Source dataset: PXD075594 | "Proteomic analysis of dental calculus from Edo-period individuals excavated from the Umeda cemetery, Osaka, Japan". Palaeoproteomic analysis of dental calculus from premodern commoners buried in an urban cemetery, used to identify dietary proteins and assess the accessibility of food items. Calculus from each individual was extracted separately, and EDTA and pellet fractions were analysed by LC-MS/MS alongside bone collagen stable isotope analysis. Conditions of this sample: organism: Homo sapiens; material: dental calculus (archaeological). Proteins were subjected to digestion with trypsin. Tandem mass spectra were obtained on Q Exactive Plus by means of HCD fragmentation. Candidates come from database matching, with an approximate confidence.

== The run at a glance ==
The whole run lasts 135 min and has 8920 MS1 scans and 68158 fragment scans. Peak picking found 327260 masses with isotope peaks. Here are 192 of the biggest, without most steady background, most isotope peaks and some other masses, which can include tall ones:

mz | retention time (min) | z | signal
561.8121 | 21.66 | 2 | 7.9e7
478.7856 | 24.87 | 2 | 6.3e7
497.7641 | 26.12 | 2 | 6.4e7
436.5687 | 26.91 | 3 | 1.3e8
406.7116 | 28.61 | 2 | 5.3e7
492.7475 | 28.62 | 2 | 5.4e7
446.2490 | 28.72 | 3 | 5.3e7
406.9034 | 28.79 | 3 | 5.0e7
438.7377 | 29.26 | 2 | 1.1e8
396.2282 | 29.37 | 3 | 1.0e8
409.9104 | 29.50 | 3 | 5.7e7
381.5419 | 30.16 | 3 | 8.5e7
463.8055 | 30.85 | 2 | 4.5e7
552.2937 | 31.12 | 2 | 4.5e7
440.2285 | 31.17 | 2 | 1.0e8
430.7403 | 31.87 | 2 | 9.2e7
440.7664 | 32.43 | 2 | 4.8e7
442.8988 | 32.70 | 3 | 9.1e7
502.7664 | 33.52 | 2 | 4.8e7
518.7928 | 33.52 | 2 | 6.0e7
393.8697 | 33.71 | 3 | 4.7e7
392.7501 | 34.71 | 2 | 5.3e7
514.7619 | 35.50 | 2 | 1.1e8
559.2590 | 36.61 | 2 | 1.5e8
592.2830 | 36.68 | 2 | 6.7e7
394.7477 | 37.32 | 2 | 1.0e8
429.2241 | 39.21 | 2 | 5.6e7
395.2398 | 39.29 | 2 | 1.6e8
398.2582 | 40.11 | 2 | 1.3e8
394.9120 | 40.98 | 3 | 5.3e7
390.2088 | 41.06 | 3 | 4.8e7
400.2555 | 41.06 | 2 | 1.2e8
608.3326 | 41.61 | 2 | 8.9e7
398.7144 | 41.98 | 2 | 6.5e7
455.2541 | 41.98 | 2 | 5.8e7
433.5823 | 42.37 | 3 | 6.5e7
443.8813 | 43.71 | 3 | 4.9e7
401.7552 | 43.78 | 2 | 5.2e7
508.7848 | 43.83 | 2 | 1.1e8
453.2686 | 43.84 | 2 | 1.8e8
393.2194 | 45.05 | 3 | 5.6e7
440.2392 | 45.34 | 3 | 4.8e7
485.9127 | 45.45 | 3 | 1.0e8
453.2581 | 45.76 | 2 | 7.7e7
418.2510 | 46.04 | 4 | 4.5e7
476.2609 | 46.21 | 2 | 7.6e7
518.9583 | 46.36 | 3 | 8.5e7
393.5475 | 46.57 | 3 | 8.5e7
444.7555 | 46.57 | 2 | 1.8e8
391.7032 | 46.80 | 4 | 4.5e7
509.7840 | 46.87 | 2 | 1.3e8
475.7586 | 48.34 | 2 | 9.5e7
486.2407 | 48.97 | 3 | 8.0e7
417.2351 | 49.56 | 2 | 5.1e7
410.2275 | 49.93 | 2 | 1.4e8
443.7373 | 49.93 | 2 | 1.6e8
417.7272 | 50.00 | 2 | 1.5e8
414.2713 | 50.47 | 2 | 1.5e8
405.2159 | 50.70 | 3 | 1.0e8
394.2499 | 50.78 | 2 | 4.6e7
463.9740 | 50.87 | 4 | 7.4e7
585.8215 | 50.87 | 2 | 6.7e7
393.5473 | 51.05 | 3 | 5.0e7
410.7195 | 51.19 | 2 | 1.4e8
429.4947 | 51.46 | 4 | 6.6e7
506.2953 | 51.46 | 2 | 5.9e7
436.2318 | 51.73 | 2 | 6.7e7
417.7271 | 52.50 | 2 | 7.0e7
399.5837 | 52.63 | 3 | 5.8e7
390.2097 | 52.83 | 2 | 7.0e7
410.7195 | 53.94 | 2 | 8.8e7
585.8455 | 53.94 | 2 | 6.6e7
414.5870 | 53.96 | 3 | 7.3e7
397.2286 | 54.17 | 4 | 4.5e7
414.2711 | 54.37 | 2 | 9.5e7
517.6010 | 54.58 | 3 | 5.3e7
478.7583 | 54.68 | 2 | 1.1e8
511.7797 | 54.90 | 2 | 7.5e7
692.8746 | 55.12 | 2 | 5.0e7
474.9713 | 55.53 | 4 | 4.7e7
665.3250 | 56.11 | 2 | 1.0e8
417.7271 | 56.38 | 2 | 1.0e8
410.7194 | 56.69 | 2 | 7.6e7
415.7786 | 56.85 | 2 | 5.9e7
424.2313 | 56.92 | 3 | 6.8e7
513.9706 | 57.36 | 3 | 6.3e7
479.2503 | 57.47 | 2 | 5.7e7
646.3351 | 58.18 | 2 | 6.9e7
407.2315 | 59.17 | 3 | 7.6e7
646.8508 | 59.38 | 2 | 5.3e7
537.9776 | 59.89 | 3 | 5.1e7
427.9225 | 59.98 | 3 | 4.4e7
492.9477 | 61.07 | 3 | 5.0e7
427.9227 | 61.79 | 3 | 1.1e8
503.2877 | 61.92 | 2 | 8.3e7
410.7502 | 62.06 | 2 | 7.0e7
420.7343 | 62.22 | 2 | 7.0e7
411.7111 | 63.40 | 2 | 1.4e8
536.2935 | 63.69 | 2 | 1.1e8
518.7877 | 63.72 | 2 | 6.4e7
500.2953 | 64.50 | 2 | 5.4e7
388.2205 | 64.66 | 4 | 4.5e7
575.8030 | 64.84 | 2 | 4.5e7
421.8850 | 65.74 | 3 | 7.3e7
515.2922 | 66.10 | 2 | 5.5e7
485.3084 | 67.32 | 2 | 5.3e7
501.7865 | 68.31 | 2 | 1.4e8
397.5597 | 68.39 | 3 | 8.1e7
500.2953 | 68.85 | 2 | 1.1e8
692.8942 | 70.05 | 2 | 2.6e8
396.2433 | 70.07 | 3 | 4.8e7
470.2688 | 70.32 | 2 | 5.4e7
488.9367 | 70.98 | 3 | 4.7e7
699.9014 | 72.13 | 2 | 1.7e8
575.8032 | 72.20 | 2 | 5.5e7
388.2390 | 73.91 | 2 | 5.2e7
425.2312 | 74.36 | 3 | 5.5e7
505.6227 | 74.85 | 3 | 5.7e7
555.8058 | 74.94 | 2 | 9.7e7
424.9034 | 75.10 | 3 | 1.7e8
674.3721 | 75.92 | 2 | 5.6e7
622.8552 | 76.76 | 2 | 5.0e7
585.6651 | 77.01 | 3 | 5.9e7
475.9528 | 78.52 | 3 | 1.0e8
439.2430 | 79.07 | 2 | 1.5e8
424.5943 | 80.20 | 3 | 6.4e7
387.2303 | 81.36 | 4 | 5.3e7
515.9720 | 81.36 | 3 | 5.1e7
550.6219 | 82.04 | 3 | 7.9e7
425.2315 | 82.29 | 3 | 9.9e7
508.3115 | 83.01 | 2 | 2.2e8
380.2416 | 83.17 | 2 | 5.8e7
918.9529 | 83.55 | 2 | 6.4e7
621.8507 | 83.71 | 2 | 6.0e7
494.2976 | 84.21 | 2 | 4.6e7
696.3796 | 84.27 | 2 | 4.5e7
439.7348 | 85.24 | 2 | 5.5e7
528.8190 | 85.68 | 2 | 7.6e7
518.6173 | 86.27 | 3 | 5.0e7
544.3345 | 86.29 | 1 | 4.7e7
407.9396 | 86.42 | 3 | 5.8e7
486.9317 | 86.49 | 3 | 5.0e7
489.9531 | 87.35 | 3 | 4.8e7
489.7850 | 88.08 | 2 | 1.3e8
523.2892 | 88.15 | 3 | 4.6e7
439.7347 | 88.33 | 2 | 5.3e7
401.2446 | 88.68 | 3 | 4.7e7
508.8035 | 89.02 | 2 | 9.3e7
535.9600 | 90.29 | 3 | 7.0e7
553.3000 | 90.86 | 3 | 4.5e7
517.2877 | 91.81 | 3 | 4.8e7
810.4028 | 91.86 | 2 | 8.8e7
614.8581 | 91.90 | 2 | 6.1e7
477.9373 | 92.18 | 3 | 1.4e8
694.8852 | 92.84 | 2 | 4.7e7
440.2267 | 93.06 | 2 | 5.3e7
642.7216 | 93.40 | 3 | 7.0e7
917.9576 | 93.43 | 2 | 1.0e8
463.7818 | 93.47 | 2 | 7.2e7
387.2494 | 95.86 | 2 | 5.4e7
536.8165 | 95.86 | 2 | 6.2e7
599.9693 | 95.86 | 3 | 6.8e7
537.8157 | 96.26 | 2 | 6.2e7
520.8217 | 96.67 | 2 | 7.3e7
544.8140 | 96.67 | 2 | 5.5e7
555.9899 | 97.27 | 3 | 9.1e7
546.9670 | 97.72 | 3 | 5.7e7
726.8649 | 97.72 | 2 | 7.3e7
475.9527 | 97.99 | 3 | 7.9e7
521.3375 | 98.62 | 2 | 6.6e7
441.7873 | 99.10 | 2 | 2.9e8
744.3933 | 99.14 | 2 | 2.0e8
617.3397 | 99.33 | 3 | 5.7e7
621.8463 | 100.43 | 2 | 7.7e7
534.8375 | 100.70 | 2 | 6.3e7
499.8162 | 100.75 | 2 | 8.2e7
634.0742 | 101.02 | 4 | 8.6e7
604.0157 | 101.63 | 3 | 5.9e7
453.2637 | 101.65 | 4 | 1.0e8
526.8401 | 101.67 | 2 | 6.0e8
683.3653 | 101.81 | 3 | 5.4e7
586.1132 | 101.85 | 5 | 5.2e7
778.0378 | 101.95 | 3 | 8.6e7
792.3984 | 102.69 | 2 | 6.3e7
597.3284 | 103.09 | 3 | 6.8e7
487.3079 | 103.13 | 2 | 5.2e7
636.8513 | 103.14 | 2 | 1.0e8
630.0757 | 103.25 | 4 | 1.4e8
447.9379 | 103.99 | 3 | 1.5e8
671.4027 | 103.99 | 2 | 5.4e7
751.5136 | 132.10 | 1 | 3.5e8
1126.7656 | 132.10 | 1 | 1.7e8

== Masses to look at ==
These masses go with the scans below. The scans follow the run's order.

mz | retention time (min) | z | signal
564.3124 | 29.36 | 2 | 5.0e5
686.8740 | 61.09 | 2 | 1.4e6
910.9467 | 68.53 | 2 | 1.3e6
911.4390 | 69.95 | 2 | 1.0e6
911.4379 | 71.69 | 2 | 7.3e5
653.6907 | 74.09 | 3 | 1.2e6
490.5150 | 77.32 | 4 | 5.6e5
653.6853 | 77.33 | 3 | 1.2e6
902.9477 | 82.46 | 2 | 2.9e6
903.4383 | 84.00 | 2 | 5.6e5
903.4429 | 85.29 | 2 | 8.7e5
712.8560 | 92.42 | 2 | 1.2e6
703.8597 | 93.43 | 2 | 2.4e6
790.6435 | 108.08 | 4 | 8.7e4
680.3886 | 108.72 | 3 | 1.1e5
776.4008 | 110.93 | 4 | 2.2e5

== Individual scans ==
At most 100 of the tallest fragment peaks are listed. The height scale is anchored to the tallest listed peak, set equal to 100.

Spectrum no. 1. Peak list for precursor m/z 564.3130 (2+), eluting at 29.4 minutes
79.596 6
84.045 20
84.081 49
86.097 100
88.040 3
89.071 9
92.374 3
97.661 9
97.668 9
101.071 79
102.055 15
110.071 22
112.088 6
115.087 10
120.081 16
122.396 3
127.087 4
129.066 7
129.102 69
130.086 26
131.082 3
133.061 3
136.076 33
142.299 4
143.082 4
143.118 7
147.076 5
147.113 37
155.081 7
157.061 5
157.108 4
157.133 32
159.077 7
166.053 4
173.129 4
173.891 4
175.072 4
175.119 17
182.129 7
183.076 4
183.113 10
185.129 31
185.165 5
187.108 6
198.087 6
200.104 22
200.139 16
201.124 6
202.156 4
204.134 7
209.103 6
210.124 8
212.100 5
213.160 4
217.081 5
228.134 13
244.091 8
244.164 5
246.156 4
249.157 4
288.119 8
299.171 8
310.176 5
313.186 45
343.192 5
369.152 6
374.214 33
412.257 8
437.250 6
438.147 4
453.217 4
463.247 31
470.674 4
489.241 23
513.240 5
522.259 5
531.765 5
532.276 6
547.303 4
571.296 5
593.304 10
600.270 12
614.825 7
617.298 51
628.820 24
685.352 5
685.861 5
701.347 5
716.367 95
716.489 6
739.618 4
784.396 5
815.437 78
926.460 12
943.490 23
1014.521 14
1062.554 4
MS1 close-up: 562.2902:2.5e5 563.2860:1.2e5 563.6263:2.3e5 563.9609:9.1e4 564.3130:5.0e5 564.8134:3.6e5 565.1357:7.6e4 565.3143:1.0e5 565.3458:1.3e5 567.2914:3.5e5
Candidate sequences: {"IAQVVQDQAR": "99%"}
Fragment assignments: y1 (175.119), y2 (246.156), y3 (374.214), y4 (489.241), y5 (617.298), y6 (716.367), y7 (815.437), y8 (943.490), y9 (1014.521), b2 (185.129), b3 (313.186), b4 (412.257), y1-H2O (157.108), y5-NH3 (600.270), y8-NH3 (926.460), y8-H2O^2 (463.247), a2 (157.133), int(AQ) (200.104), int(QV-CO) (200.139), int(QV) (228.134), int(QD) (244.091), int(AQV) (299.171), immonium Q-NH3 (84.045), immonium L/I (86.097), immonium D (88.040), immonium Q (101.071), immonium R-NH3 (112.088)

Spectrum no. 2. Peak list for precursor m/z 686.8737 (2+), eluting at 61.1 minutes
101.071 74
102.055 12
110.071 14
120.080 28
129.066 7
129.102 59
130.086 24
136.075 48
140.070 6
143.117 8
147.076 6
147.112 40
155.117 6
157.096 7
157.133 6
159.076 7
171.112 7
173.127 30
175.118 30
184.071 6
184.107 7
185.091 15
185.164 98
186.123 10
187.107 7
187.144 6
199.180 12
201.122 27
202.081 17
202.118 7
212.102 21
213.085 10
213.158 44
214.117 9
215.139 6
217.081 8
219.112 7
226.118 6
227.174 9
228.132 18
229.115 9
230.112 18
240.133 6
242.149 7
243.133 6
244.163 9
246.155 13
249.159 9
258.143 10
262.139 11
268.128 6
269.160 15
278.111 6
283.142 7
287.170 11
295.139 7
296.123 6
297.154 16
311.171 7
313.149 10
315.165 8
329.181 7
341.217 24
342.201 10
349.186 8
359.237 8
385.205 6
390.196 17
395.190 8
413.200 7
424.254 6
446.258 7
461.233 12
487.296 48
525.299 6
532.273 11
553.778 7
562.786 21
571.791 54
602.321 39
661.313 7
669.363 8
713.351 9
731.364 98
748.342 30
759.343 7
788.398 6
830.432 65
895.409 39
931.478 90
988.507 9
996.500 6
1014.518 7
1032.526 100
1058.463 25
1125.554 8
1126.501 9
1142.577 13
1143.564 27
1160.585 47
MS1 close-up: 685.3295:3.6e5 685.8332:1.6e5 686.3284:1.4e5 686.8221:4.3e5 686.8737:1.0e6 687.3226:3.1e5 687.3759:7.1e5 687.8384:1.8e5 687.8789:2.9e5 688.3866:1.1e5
Candidate sequences: {"LVQTTVEDQLAR": "99%"}
Fragment assignments: y1 (175.118), y2 (246.155), y3 (359.237), y4 (487.296), y5 (602.321), y6 (731.364), y7 (830.432), y8 (931.478), y9 (1032.526), y10 (1160.585), b2 (213.158), b3 (341.217), y6-H2O (713.351), y10-H2O (1142.577), y10-NH3 (1143.564), y10-H2O^2 (571.791), b4-H2O (424.254), b5-H2O (525.299), b9-H2O (996.500), a2 (185.164), int(TV-CO) (173.127), int(TV) (201.122), int(QT-CO) (202.118), int(QT-H2O) (212.102), int(VQ) (228.132), int(QT) (230.112), int(QL) (242.149), int(VQT-H2O) (311.171), int(VQT) (329.181), immonium Q (101.071), immonium E (102.055)

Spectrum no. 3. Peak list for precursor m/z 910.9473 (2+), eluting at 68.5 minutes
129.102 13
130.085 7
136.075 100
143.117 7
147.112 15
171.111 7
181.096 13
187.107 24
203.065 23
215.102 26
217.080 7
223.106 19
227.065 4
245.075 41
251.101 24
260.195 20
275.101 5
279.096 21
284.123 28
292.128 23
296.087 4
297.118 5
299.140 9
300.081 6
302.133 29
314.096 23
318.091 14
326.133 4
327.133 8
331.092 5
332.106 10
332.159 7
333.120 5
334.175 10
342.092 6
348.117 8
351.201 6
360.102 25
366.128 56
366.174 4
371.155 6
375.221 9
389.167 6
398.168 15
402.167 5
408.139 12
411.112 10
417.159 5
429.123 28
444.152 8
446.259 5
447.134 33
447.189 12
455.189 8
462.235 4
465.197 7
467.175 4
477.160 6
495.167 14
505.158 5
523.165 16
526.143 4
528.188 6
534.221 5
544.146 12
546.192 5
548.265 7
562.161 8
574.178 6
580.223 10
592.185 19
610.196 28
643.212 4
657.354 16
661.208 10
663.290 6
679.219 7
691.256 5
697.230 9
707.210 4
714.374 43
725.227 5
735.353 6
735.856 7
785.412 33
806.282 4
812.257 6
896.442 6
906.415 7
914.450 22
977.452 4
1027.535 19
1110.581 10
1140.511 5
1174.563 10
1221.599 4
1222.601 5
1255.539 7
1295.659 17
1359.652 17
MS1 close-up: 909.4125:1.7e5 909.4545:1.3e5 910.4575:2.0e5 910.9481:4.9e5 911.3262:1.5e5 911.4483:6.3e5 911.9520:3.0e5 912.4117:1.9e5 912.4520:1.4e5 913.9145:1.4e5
Candidate sequences: {"GLYQGQM(+15.99)LEAGPNADIK": "99%"}
Fragment assignments: y1 (147.112), y2 (260.195), y3 (375.221), y4 (446.259), y6 (657.354), y7 (714.374), y8 (785.412), y9 (914.450), y10 (1027.535), y11 (1174.563), y13 (1359.652), b2 (171.111), b3 (334.175), b4 (462.235), y1-H2O (129.102), y1-NH3 (130.085), y9-H2O (896.442), y13-CH4SO (1295.659), y14-H2O^2 (735.353), a2 (143.117), int(GQM(+15.99)) (333.120), int(PNAD) (398.168), immonium Y (136.075), y14-H2O^2 isotope (735.856)

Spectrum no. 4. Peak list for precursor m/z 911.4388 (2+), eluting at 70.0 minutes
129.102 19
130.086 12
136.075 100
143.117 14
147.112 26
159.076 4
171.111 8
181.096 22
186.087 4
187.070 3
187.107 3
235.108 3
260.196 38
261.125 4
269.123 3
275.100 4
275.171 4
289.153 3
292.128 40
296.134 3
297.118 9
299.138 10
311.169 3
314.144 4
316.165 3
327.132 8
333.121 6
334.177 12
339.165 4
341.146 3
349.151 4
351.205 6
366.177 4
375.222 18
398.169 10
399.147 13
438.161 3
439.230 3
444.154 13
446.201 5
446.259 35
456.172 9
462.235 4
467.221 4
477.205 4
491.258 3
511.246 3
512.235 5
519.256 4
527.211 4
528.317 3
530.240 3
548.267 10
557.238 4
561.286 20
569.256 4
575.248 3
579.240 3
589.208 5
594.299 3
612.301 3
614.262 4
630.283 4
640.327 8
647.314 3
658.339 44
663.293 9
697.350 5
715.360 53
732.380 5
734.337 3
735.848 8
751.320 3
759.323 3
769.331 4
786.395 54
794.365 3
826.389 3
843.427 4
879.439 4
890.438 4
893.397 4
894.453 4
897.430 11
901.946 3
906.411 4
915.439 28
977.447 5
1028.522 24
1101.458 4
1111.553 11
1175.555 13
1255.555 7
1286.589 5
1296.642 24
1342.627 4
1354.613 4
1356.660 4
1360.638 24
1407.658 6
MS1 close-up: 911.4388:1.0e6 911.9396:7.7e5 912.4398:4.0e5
Against scan 3, the neutral mass is about 0.98 Da heavier. Shared peaks include scan 3's b2, b3, b4, y1, y2, y3 and y4. Moved by the same mass: that scan's y6 to 658.339, y7 to 715.360, y8 to 786.395, y9 to 915.439, y10 to 1028.522.
Candidate sequences: {"GLYQGQM(+15.99)LEAGPN(+0.98)ADIK": "99%"}
Fragment assignments: y1 (147.112), y2 (260.196), y3 (375.222), y4 (446.259), y5 (561.286), y6 (658.339), y7 (715.360), y8 (786.395), y9 (915.439), y10 (1028.522), y11 (1175.555), y13 (1360.638), y15^2 (826.389), b2 (171.111), b3 (334.177), b4 (462.235), b5 (519.256), b6 (647.314), y1-H2O (129.102), y1-NH3 (130.086), y6-H2O (640.327), y7-H2O (697.350), y9-H2O (897.430), y11-CH4SO (1111.553), y12-NH3 (1286.589), y13-CH4SO (1296.642), y13-H2O (1342.627), y14-H2O^2 (735.848), b3-H2O (316.165), b6-NH3 (630.283), b8-CH4SO (843.427), a2 (143.117), a5 (491.258), parent-CH4SO^2 (879.439), int(N(+0.98)A-CO) (159.076), int(QG) (186.087), int(N(+0.98)A) (187.070), int(M(+15.99)L) (261.125), int(YQ) (292.128), int(QGQ) (314.144), int(GQM(+15.99)) (333.121), int(AGPN(+0.98)) (341.146), int(YQG) (349.151), int(PN(+0.98)AD) (399.147), int(YQGQ) (477.205), int(PN(+0.98)ADI) (512.235), immonium Y (136.075)

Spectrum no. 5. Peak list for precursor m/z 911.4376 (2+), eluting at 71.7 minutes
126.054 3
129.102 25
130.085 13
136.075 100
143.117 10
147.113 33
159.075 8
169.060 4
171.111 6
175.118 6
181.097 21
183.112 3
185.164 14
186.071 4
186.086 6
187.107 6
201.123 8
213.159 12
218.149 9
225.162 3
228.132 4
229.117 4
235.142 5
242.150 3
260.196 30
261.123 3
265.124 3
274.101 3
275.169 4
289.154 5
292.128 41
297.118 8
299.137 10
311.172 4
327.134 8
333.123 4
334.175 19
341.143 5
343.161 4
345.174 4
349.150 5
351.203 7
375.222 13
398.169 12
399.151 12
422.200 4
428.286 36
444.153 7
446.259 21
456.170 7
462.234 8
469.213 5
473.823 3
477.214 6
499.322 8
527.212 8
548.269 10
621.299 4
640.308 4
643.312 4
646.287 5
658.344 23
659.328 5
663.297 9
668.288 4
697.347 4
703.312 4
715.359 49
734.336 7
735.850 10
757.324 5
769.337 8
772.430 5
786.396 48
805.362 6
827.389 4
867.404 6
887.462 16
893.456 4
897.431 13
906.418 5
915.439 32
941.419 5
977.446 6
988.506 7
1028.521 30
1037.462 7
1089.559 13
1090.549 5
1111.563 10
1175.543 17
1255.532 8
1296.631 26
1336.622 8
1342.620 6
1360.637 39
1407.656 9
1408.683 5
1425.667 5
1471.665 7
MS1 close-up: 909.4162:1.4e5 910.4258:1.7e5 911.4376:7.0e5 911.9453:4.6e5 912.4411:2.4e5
The same precursor as scan 4, but 2 min later. The peaks in common include that scan's y3, y4, y6, y7, y8, y9, y10 and y13.
Candidate sequences: {"GLYQGQM(+15.99)LEAGPN(+0.98)ADIK": "98%"}
Fragment assignments: y1 (147.113), y2 (260.196), y3 (375.222), y4 (446.259), y6 (658.344), y7 (715.359), y8 (786.396), y9 (915.439), y10 (1028.521), y13 (1360.637), b2 (171.111), b3 (334.175), b4 (462.234), y1-H2O (129.102), y1-NH3 (130.085), y7-H2O (697.347), y9-H2O (897.431), y11-CH4SO (1111.563), y12-H2O^2 (643.312), y13-CH4SO (1296.631), y13-H2O (1342.620), y14-NH3 (1471.665), y14-H2O^2 (735.850), a2 (143.117), int(QG) (186.086), int(DI-CO) (201.123), int(DI) (229.117), int(YQ) (292.128), int(GQM(+15.99)) (333.123), int(AGPN(+0.98)) (341.143), int(YQG) (349.150), int(PN(+0.98)AD) (399.151), immonium Y (136.075)

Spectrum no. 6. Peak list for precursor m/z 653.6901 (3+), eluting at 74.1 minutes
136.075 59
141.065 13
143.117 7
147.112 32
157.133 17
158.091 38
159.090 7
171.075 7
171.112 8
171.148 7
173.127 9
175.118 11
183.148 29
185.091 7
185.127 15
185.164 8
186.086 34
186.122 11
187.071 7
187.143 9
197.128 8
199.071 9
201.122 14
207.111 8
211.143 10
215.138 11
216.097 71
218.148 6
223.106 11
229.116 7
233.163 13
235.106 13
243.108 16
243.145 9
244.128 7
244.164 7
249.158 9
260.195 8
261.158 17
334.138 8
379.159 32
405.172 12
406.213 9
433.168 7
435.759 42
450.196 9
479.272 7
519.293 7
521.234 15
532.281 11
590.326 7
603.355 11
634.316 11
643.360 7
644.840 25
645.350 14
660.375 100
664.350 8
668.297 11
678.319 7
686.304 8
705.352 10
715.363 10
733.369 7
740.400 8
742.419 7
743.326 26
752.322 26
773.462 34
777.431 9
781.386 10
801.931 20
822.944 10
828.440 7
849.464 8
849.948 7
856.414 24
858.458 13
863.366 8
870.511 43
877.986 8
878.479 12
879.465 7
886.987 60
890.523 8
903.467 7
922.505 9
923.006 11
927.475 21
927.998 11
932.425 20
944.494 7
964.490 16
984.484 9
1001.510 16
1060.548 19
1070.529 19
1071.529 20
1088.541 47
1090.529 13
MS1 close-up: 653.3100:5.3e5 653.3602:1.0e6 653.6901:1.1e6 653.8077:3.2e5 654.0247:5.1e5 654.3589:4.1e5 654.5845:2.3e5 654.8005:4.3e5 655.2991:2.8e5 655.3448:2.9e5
Candidate sequences: {"NAGILRDFGGSPIGNSRVK selected as M+1": "99%"}
Fragment assignments: y1 (147.112), y5 (603.355), y6 (660.375), y7 (773.462), y8 (870.511), y8^2 (435.759), y9^2 (479.272), y15^2 (801.931), y17^2 (886.987), y18^2 (922.505), b2 (186.086), b3 (243.108), b7 (740.400), b9 (944.494), b10 (1001.510), b11 (1088.541), y16-H2O^2 (849.464), y17-H2O^2 (877.986), y17-NH3^2 (878.479), b10-NH3 (984.484), b11-H2O (1070.529), a2 (158.091), a11 (1060.548), int(LRDF) (532.281), y18^2 isotope (923.006), b11-H2O isotope (1071.529)

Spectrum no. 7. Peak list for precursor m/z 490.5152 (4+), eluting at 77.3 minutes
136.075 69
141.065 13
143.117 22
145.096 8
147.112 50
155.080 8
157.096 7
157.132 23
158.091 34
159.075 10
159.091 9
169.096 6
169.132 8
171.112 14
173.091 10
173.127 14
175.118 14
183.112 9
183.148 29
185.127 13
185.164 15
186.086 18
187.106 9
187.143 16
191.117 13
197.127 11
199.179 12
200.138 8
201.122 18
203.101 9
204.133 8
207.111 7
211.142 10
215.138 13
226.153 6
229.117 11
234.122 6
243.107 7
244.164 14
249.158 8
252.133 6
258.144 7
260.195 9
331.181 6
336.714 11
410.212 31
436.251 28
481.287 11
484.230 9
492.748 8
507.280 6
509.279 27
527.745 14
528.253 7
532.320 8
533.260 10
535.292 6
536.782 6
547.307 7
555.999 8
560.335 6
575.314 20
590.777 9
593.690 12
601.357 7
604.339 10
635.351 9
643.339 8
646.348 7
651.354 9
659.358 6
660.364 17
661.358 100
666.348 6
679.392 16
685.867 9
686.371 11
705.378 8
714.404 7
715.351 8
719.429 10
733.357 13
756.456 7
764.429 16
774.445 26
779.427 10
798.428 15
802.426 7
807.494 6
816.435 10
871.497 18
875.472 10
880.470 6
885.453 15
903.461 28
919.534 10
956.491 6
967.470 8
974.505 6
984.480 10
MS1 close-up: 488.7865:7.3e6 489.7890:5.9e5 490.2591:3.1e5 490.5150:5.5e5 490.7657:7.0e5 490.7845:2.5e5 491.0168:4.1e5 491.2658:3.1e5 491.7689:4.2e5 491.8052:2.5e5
Candidate sequences: {"NAGILRDFGGSPIGN(+0.98)SRVK": "85%", "something else": "15%"}
Fragment assignments: y1 (147.112), y5 (604.339), y6 (661.358), y6^2 (331.181), y7 (774.445), y8 (871.497), y8^2 (436.251), y11^2 (536.782), y15^2 (802.426), y15^3 (535.292), b2 (186.086), b3 (243.107), b10-NH3 (984.480), b10-NH3^2 (492.748), a2 (158.091)

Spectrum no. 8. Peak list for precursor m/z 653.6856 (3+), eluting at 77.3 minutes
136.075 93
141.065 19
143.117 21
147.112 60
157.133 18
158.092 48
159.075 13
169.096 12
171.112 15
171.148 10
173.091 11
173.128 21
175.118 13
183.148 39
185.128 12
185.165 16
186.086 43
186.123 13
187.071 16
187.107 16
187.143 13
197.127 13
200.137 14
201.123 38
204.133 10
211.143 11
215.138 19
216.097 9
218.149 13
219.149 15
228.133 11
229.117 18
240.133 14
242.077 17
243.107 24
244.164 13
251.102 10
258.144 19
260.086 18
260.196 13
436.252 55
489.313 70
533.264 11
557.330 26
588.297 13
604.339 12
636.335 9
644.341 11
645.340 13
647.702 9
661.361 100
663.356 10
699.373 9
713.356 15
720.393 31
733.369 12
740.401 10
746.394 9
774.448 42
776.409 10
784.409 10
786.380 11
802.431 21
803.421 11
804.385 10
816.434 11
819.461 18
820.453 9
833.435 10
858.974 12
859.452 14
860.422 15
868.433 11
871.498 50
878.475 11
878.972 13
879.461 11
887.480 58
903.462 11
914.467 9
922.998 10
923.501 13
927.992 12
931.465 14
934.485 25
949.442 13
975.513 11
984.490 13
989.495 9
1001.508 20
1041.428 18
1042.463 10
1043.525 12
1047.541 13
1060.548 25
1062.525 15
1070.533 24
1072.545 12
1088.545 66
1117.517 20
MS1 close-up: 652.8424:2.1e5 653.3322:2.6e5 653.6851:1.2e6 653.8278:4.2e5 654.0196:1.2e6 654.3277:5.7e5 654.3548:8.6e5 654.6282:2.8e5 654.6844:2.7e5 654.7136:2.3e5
Same neutral mass as scan 7, in a different charge state and at about the same time. The peaks in common include that scan's b3, y1, y5, y6, y7, y8, y8^2 and y15^2.
Candidate sequences: {"NAGILRDFGGSPIGN(+0.98)SRVK": "98%"}
Fragment assignments: y1 (147.112), y4 (489.313), y5 (604.339), y6 (661.361), y7 (774.448), y8 (871.498), y8^2 (436.252), y15^2 (802.431), y16^2 (858.974), y18^2 (922.998), b2 (186.086), b3 (243.107), b7 (740.401), b10 (1001.508), b11 (1088.545), y17-H2O^2 (878.475), y17-NH3^2 (878.972), b10-NH3 (984.490), b11-H2O (1070.533), a2 (158.092), a11 (1060.548), int(GN(+0.98)S-H2O) (242.077), int(GN(+0.98)S) (260.086), y18^2 isotope (923.501)

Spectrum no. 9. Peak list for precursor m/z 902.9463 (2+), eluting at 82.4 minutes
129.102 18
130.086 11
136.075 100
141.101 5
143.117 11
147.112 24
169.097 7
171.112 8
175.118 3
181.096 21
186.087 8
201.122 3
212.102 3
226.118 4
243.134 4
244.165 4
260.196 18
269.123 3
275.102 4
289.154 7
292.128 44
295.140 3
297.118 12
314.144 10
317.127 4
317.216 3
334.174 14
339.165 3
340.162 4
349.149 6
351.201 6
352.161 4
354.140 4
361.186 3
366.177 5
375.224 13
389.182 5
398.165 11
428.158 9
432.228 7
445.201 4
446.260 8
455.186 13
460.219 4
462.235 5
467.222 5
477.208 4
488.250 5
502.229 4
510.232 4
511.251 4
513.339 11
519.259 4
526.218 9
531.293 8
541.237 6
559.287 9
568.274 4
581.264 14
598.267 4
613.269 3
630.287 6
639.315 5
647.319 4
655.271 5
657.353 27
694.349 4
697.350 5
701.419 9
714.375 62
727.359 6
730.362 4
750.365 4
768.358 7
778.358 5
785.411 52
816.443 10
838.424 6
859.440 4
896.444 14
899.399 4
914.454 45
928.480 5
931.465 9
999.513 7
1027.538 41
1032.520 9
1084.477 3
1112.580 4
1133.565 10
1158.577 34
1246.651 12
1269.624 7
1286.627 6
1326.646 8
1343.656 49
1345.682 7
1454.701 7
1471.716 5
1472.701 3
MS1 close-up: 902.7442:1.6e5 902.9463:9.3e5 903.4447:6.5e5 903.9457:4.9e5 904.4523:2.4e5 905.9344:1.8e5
Relative to scan 3, this peptide measures about 16.00 Da lighter. Recurring here: that scan's y2, y3, y4, y6, y7, y8, y9 and y10. Moved by the same mass: scan 3's y11 to 1158.577, y13 to 1343.656.
Candidate sequences: {"GLYQGQMLEAGPNADIK": "99%"}
Fragment assignments: y1 (147.112), y2 (260.196), y3 (375.224), y4 (446.260), y6 (657.353), y7 (714.375), y8 (785.411), y9 (914.454), y10 (1027.538), y11 (1158.577), y12 (1286.627), y13 (1343.656), y14 (1471.716), b2 (171.112), b3 (334.174), b4 (462.235), b5 (519.259), b7 (778.358), y1-H2O (129.102), y1-NH3 (130.086), y7-NH3 (697.350), y9-H2O (896.444), y14-H2O^2 (727.359), b4-NH3 (445.201), b5-NH3 (502.229), b6-NH3 (630.287), a2 (143.117), int(QG) (186.087), int(PN) (212.102), int(AGP) (226.118), int(LE) (243.134), int(GPN) (269.123), int(YQ) (292.128), int(QGQ) (314.144), int(GQM) (317.127), int(AGPN) (340.162), int(YQG) (349.149), int(PNAD) (398.165), int(YQGQ) (477.208), int(PNADI) (511.251), immonium Y (136.075)

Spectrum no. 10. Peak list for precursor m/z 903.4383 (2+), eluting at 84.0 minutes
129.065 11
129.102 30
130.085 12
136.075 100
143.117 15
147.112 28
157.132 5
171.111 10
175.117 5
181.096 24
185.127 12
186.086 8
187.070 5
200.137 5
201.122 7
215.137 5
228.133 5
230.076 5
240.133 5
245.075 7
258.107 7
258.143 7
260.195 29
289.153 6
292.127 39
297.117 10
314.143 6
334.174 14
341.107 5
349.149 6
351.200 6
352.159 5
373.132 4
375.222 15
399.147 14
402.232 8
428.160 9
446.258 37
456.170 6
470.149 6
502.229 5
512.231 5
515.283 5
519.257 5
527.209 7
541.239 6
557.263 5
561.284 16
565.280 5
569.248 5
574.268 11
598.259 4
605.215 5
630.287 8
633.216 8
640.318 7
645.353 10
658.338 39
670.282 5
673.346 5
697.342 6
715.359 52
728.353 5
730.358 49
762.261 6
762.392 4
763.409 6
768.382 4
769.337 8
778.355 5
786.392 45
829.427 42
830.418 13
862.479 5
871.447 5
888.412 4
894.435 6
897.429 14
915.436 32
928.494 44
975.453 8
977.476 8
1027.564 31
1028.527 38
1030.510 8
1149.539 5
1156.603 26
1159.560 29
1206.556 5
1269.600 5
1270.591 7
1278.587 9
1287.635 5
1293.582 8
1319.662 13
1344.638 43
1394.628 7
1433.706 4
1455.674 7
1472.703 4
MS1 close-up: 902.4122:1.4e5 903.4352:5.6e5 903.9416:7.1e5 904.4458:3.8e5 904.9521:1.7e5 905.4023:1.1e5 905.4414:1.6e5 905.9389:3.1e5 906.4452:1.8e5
Relative to scan 9, this peptide measures about 0.98 Da heavier. Shared peaks include that scan's b2, b3, b5, b7, y1, y2, y3 and y4. Shifted by that mass: that scan's y6 to 658.338, y7 to 715.359, y8 to 786.392, y9 to 915.436, y10 to 1028.527.
Candidate sequences: {"GLYQGQMLEAGPN(+0.98)ADIK": "99%"}
Fragment assignments: y1 (147.112), y2 (260.195), y3 (375.222), y4 (446.258), y5 (561.284), y6 (658.338), y7 (715.359), y8 (786.392), y9 (915.436), y10 (1028.527), y11 (1159.560), y13 (1344.638), y14 (1472.703), b2 (171.111), b3 (334.174), b5 (519.257), b7 (778.355), y1-H2O (129.102), y1-NH3 (130.085), y7-H2O (697.342), y8-H2O (768.382), y9-H2O (897.429), y12-H2O (1269.600), y12-NH3 (1270.591), y14-NH3 (1455.674), b5-NH3 (502.229), b6-NH3 (630.287), a2 (143.117), parent-H2O^2 (894.435), int(AG) (129.065), int(QG) (186.086), int(N(+0.98)A) (187.070), int(EAG) (258.107), int(YQ) (292.127), int(QGQ) (314.143), int(YQG) (349.149), int(PN(+0.98)AD) (399.147), int(PN(+0.98)ADI) (512.231), immonium Y (136.075)

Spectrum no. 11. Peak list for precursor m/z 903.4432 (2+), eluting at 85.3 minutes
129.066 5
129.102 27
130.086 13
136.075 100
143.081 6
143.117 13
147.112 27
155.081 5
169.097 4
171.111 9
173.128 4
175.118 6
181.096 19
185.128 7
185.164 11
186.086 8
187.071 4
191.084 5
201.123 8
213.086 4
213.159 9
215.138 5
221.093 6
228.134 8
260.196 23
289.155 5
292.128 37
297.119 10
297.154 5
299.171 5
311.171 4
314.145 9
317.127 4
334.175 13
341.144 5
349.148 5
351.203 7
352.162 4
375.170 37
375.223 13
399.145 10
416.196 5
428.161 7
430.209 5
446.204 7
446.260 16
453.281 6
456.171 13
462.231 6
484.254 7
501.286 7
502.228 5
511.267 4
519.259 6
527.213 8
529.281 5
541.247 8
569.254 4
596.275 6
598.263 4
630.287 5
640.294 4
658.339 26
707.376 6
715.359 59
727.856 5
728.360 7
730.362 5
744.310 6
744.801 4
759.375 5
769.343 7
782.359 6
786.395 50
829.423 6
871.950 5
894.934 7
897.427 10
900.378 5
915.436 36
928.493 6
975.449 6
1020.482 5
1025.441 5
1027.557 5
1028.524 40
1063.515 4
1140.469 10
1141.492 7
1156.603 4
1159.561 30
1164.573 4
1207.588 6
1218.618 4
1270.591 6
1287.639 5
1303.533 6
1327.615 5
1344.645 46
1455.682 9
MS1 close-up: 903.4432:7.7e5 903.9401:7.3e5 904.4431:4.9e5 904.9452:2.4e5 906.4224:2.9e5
The same precursor as scan 10. Shared peaks include scan 10's y4, y6, y7, y8, y9, y10, y11 and y13.
Candidate sequences: {"GLYQGQMLEAGPN(+0.98)ADIK": "98%"}
Fragment assignments: y1 (147.112), y2 (260.196), y3 (375.223), y4 (446.260), y6 (658.339), y7 (715.359), y8 (786.395), y9 (915.436), y10 (1028.524), y11 (1159.561), y13 (1344.645), b2 (171.111), b3 (334.175), b4 (462.231), b5 (519.259), b9 (1020.482), y1-H2O (129.102), y1-NH3 (130.086), y9-H2O (897.427), y12-NH3 (1270.591), y13-NH3 (1327.615), y14-NH3 (1455.682), y14-H2O^2 (727.856), b5-NH3 (502.228), b6-NH3 (630.287), a2 (143.117), parent-NH3^2 (894.934), int(AG) (129.066), int(GP) (155.081), int(QG) (186.086), int(N(+0.98)A) (187.071), int(PN(+0.98)) (213.086), int(YQ) (292.128), int(QGQ) (314.145), int(GQM) (317.127), int(AGPN(+0.98)) (341.144), int(YQG) (349.148), int(GQML) (430.209), immonium Y (136.075), y14-H2O^2 isotope (728.360)

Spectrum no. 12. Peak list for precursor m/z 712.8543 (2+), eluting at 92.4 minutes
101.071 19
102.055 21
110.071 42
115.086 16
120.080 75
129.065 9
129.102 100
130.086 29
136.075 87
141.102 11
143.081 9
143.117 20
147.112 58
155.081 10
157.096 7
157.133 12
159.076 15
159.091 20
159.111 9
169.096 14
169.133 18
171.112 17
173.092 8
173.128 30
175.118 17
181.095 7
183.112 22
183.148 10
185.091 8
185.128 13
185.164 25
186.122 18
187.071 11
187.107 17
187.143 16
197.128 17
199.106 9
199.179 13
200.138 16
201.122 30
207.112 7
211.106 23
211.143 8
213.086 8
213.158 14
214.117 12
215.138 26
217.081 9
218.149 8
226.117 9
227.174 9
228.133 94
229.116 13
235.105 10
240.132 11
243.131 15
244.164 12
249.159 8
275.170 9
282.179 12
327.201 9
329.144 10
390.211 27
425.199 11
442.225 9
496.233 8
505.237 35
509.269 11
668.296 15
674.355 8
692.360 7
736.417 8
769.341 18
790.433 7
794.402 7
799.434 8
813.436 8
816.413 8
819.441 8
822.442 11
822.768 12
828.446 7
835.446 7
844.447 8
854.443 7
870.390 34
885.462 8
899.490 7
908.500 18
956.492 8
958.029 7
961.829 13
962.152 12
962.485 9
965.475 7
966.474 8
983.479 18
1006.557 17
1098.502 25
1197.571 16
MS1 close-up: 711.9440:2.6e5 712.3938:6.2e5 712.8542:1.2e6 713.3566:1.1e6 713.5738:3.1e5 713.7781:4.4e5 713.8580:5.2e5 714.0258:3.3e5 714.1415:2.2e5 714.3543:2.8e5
Candidate sequences: {"LNVDLTTYDGWK": "99%"}
Fragment assignments: y1 (147.112), y3 (390.211), y4 (505.237), y5 (668.296), y6 (769.341), y7 (870.390), y8 (983.479), y9 (1098.502), y10 (1197.571), b2 (228.133), b3 (327.201), b4 (442.225), y1-H2O (129.102), y1-NH3 (130.086), y8-H2O (965.475), b2-NH3 (211.106), b4-NH3 (425.199), a2 (200.138), int(NVD) (329.144), immonium Y (136.075), immonium W (159.091), y8-H2O isotope (966.474)

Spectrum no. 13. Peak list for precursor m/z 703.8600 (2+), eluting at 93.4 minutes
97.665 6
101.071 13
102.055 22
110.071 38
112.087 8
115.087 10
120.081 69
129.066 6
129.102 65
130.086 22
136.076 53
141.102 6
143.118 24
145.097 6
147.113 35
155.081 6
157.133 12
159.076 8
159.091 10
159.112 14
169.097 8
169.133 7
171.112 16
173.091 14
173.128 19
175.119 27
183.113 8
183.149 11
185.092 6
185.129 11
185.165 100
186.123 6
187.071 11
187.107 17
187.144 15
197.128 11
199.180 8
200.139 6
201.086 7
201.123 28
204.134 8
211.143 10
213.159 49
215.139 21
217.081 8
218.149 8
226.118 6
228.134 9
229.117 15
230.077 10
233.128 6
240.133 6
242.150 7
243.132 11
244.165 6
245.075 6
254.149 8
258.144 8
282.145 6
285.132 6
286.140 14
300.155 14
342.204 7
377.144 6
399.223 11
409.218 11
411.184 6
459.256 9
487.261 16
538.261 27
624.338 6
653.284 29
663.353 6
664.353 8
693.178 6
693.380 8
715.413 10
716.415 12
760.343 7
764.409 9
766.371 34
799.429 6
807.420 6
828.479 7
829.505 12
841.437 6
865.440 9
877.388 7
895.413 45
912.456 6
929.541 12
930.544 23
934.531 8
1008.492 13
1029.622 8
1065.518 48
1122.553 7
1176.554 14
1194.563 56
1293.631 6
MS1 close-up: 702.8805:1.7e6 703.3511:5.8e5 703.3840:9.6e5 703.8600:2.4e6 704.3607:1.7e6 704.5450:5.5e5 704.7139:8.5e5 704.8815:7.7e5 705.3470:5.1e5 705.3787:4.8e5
Candidate sequences: {"IVQ(+0.98)GLEIDEFSR": "99%"}
Fragment assignments: y1 (175.119), y3 (409.218), y4 (538.261), y5 (653.284), y6 (766.371), y7 (895.413), y8 (1008.492), y9 (1065.518), y10 (1194.563), y11 (1293.631), b2 (213.159), b3 (342.204), b4 (399.223), y10-H2O (1176.554), a2 (185.165), int(VQ(+0.98)G) (286.140), int(Q(+0.98)GL) (300.155), immonium E (102.055), immonium R-NH3 (112.087), immonium F (120.081)

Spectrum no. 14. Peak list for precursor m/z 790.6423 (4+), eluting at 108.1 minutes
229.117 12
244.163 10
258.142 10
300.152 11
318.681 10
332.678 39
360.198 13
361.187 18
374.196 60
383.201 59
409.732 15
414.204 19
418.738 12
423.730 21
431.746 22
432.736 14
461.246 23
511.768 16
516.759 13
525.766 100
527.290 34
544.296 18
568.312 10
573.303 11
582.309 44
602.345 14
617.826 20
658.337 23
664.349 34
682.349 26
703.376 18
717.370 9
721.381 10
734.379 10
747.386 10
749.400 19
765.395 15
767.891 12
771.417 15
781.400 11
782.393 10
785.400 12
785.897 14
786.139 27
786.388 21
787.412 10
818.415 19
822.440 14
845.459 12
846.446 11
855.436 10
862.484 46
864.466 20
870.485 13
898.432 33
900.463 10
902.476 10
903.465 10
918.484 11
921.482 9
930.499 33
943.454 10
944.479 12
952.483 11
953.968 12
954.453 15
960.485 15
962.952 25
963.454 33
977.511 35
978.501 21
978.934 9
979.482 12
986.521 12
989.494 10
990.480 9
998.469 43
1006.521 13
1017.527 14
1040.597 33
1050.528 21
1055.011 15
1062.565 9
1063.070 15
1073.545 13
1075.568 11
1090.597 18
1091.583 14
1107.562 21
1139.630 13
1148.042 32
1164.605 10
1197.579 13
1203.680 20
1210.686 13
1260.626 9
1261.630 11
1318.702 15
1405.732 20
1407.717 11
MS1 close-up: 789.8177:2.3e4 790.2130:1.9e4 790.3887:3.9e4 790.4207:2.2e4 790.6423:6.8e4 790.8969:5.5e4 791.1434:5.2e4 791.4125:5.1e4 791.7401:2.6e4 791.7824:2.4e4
Candidate sequences: {"RQEIHTVGELAEC(+57.02)TESDLLDIRNFGQK selected as M+1": "99%"}
Fragment assignments: y6 (749.400), y7 (862.484), y7^2 (431.746), y8 (977.511), y9 (1090.597), y10 (1203.680), y10^2 (602.345), y11 (1318.702), y12 (1405.732), y12^2 (703.376), y13^2 (767.891), y14^2 (818.415), y15^2 (898.432), y16^2 (962.952), y17^2 (998.469), y18^2 (1055.011), y20^2 (1148.042), y21^2 (1197.579), b3 (414.204), b4 (527.290), b5 (664.349), b5^2 (332.678), b6 (765.395), b6^2 (383.201), b7 (864.466), b7^2 (432.736), b8 (921.482), b8^2 (461.246), b9 (1050.528), b9^2 (525.766), b10^2 (582.309), b11^2 (617.826), b12^2 (682.349), y2-NH3 (258.142), y7-NH3 (845.459), y8-NH3 (960.485), b6-H2O (747.386), b6-H2O^2 (374.196), b7-H2O (846.446), b7-H2O^2 (423.730), b8-H2O (903.465), b9-H2O^2 (516.759), b10-H2O^2 (573.303), parent-NH3^4 (786.139), int(DL) (229.117), int(GEL) (300.152), parent-NH3^4 isotope (786.388), y16^2 isotope (963.454)

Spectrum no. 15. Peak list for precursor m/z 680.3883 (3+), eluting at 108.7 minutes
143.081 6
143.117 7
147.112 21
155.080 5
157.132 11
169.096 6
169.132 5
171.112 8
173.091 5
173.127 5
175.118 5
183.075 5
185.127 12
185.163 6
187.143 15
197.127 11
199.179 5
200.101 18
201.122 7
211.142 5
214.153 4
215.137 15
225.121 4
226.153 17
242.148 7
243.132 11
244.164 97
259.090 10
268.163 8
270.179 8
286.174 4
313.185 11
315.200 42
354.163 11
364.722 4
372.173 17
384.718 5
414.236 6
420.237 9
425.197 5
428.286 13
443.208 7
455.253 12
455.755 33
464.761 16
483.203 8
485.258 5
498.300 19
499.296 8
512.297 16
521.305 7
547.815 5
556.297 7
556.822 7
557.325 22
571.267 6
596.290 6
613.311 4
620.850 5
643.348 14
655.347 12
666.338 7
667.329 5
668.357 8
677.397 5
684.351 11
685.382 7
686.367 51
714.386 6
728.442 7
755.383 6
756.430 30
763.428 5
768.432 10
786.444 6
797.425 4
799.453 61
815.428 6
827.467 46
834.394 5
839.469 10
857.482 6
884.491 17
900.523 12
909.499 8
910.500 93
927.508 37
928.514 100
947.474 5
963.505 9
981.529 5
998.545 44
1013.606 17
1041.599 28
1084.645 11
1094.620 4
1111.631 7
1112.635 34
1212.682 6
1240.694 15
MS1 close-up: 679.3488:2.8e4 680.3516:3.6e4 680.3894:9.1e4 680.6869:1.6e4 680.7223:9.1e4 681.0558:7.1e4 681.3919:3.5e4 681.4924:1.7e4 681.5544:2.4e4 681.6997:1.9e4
Candidate sequences: {"AAISRGSLATLAQLEELAPK": "99%"}
Fragment assignments: y1 (147.112), y2 (244.164), y3 (315.200), y4 (428.286), y5 (557.325), y6 (686.367), y7 (799.453), y8 (927.508), y9 (998.545), y10 (1111.631), y11 (1212.682), b2 (143.081), b5 (499.296), b7 (643.348), b8 (756.430), b9 (827.467), b9^2 (414.236), b10 (928.514), b10^2 (464.761), b11 (1041.599), b11^2 (521.305), b12 (1112.635), b12^2 (556.822), b13 (1240.694), b13^2 (620.850), b14^2 (677.397), y2-H2O (226.153), y6-H2O (668.357), y8-H2O (909.499), y8-H2O^2 (455.253), b10-H2O (910.500), b10-H2O^2 (455.755), b11-H2O^2 (512.297), b12-H2O (1094.620), b12-H2O^2 (547.815), b16-H2O^2 (797.425), a10 (900.523), a11 (1013.606), a12 (1084.645), int(AT-H2O) (155.080), int(AI-CO) (157.132), int(AP) (169.096), int(AT) (173.091), int(IS-CO) (173.127), int(AI) (185.127), int(TL-CO) (187.143), int(TL-H2O) (197.127), int(AQ) (200.101), int(IS) (201.122), int(QL-CO) (214.153), int(TL) (215.137), int(LE-H2O) (225.121), int(QL) (242.148), int(LE) (243.132), int(EE) (259.090), int(LAT-H2O) (268.163), int(LAT) (286.174), int(LAQ) (313.185), int(LEE-H2O) (354.163), int(LEE) (372.173), int(EELA) (443.208), int(LEEL) (485.258)

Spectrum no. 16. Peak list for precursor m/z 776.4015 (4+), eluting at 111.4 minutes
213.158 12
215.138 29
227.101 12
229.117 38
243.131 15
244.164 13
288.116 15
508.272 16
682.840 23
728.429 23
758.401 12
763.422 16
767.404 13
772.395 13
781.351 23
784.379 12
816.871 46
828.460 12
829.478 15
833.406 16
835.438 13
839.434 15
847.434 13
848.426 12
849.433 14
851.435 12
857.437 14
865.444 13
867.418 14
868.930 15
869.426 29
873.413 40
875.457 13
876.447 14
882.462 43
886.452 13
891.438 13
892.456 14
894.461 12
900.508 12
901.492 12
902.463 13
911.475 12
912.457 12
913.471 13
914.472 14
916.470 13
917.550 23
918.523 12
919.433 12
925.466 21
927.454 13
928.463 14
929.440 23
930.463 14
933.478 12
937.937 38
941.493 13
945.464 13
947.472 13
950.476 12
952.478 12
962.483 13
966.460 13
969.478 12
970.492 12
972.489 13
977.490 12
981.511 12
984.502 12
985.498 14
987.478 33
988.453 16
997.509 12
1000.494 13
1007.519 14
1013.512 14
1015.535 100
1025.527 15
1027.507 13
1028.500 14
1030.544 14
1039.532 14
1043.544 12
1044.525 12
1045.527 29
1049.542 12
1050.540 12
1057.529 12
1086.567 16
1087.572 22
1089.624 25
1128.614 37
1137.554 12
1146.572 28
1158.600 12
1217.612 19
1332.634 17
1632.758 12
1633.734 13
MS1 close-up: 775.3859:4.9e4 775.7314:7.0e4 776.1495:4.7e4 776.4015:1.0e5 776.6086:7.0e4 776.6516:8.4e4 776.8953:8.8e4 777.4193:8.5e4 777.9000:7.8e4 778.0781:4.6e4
Candidate sequences: {"KAGVVSSVTADIVEIANDDATYSSYRLEK selected as M+1": "90%"}
Fragment assignments: y7 (882.462), y8 (1045.527), y9 (1146.572), y10 (1217.612), y11 (1332.634), y13^2 (781.351), y14 (1632.758), y14^2 (816.871), y15^2 (873.413), y16^2 (937.937), y17^2 (987.478), b8 (728.429), b9 (829.478), b10 (900.508), b11 (1015.535), b11^2 (508.272), b12 (1128.614), y7-NH3 (865.444), y8-H2O (1027.507), y8-NH3 (1028.500), b11-H2O (997.509), b18-H2O^2 (876.447), b20-H2O^2 (969.478), int(TAD) (288.116)

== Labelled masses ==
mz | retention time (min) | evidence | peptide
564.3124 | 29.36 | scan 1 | IAQVVQDQAR
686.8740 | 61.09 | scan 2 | LVQTTVEDQLAR
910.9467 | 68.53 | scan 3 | GLYQGQM(+15.99)LEAGPNADIK
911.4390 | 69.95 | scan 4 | GLYQGQM(+15.99)LEAGPN(+0.98)ADIK
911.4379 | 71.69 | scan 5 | GLYQGQM(+15.99)LEAGPN(+0.98)ADIK
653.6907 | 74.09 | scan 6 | NAGILRDFGGSPIGNSRVK selected as M+1
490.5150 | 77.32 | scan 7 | NAGILRDFGGSPIGN(+0.98)SRVK
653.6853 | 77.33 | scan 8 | NAGILRDFGGSPIGN(+0.98)SRVK
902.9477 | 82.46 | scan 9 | GLYQGQMLEAGPNADIK
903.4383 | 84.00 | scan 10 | GLYQGQMLEAGPN(+0.98)ADIK
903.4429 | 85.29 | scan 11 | GLYQGQMLEAGPN(+0.98)ADIK
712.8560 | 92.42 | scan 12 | LNVDLTTYDGWK
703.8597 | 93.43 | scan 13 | IVQ(+0.98)GLEIDEFSR
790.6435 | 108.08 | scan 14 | RQEIHTVGELAEC(+57.02)TESDLLDIRNFGQK selected as M+1
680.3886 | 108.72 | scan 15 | AAISRGSLATLAQLEELAPK
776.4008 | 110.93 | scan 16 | KAGVVSSVTADIVEIANDDATYSSYRLEK selected as M+1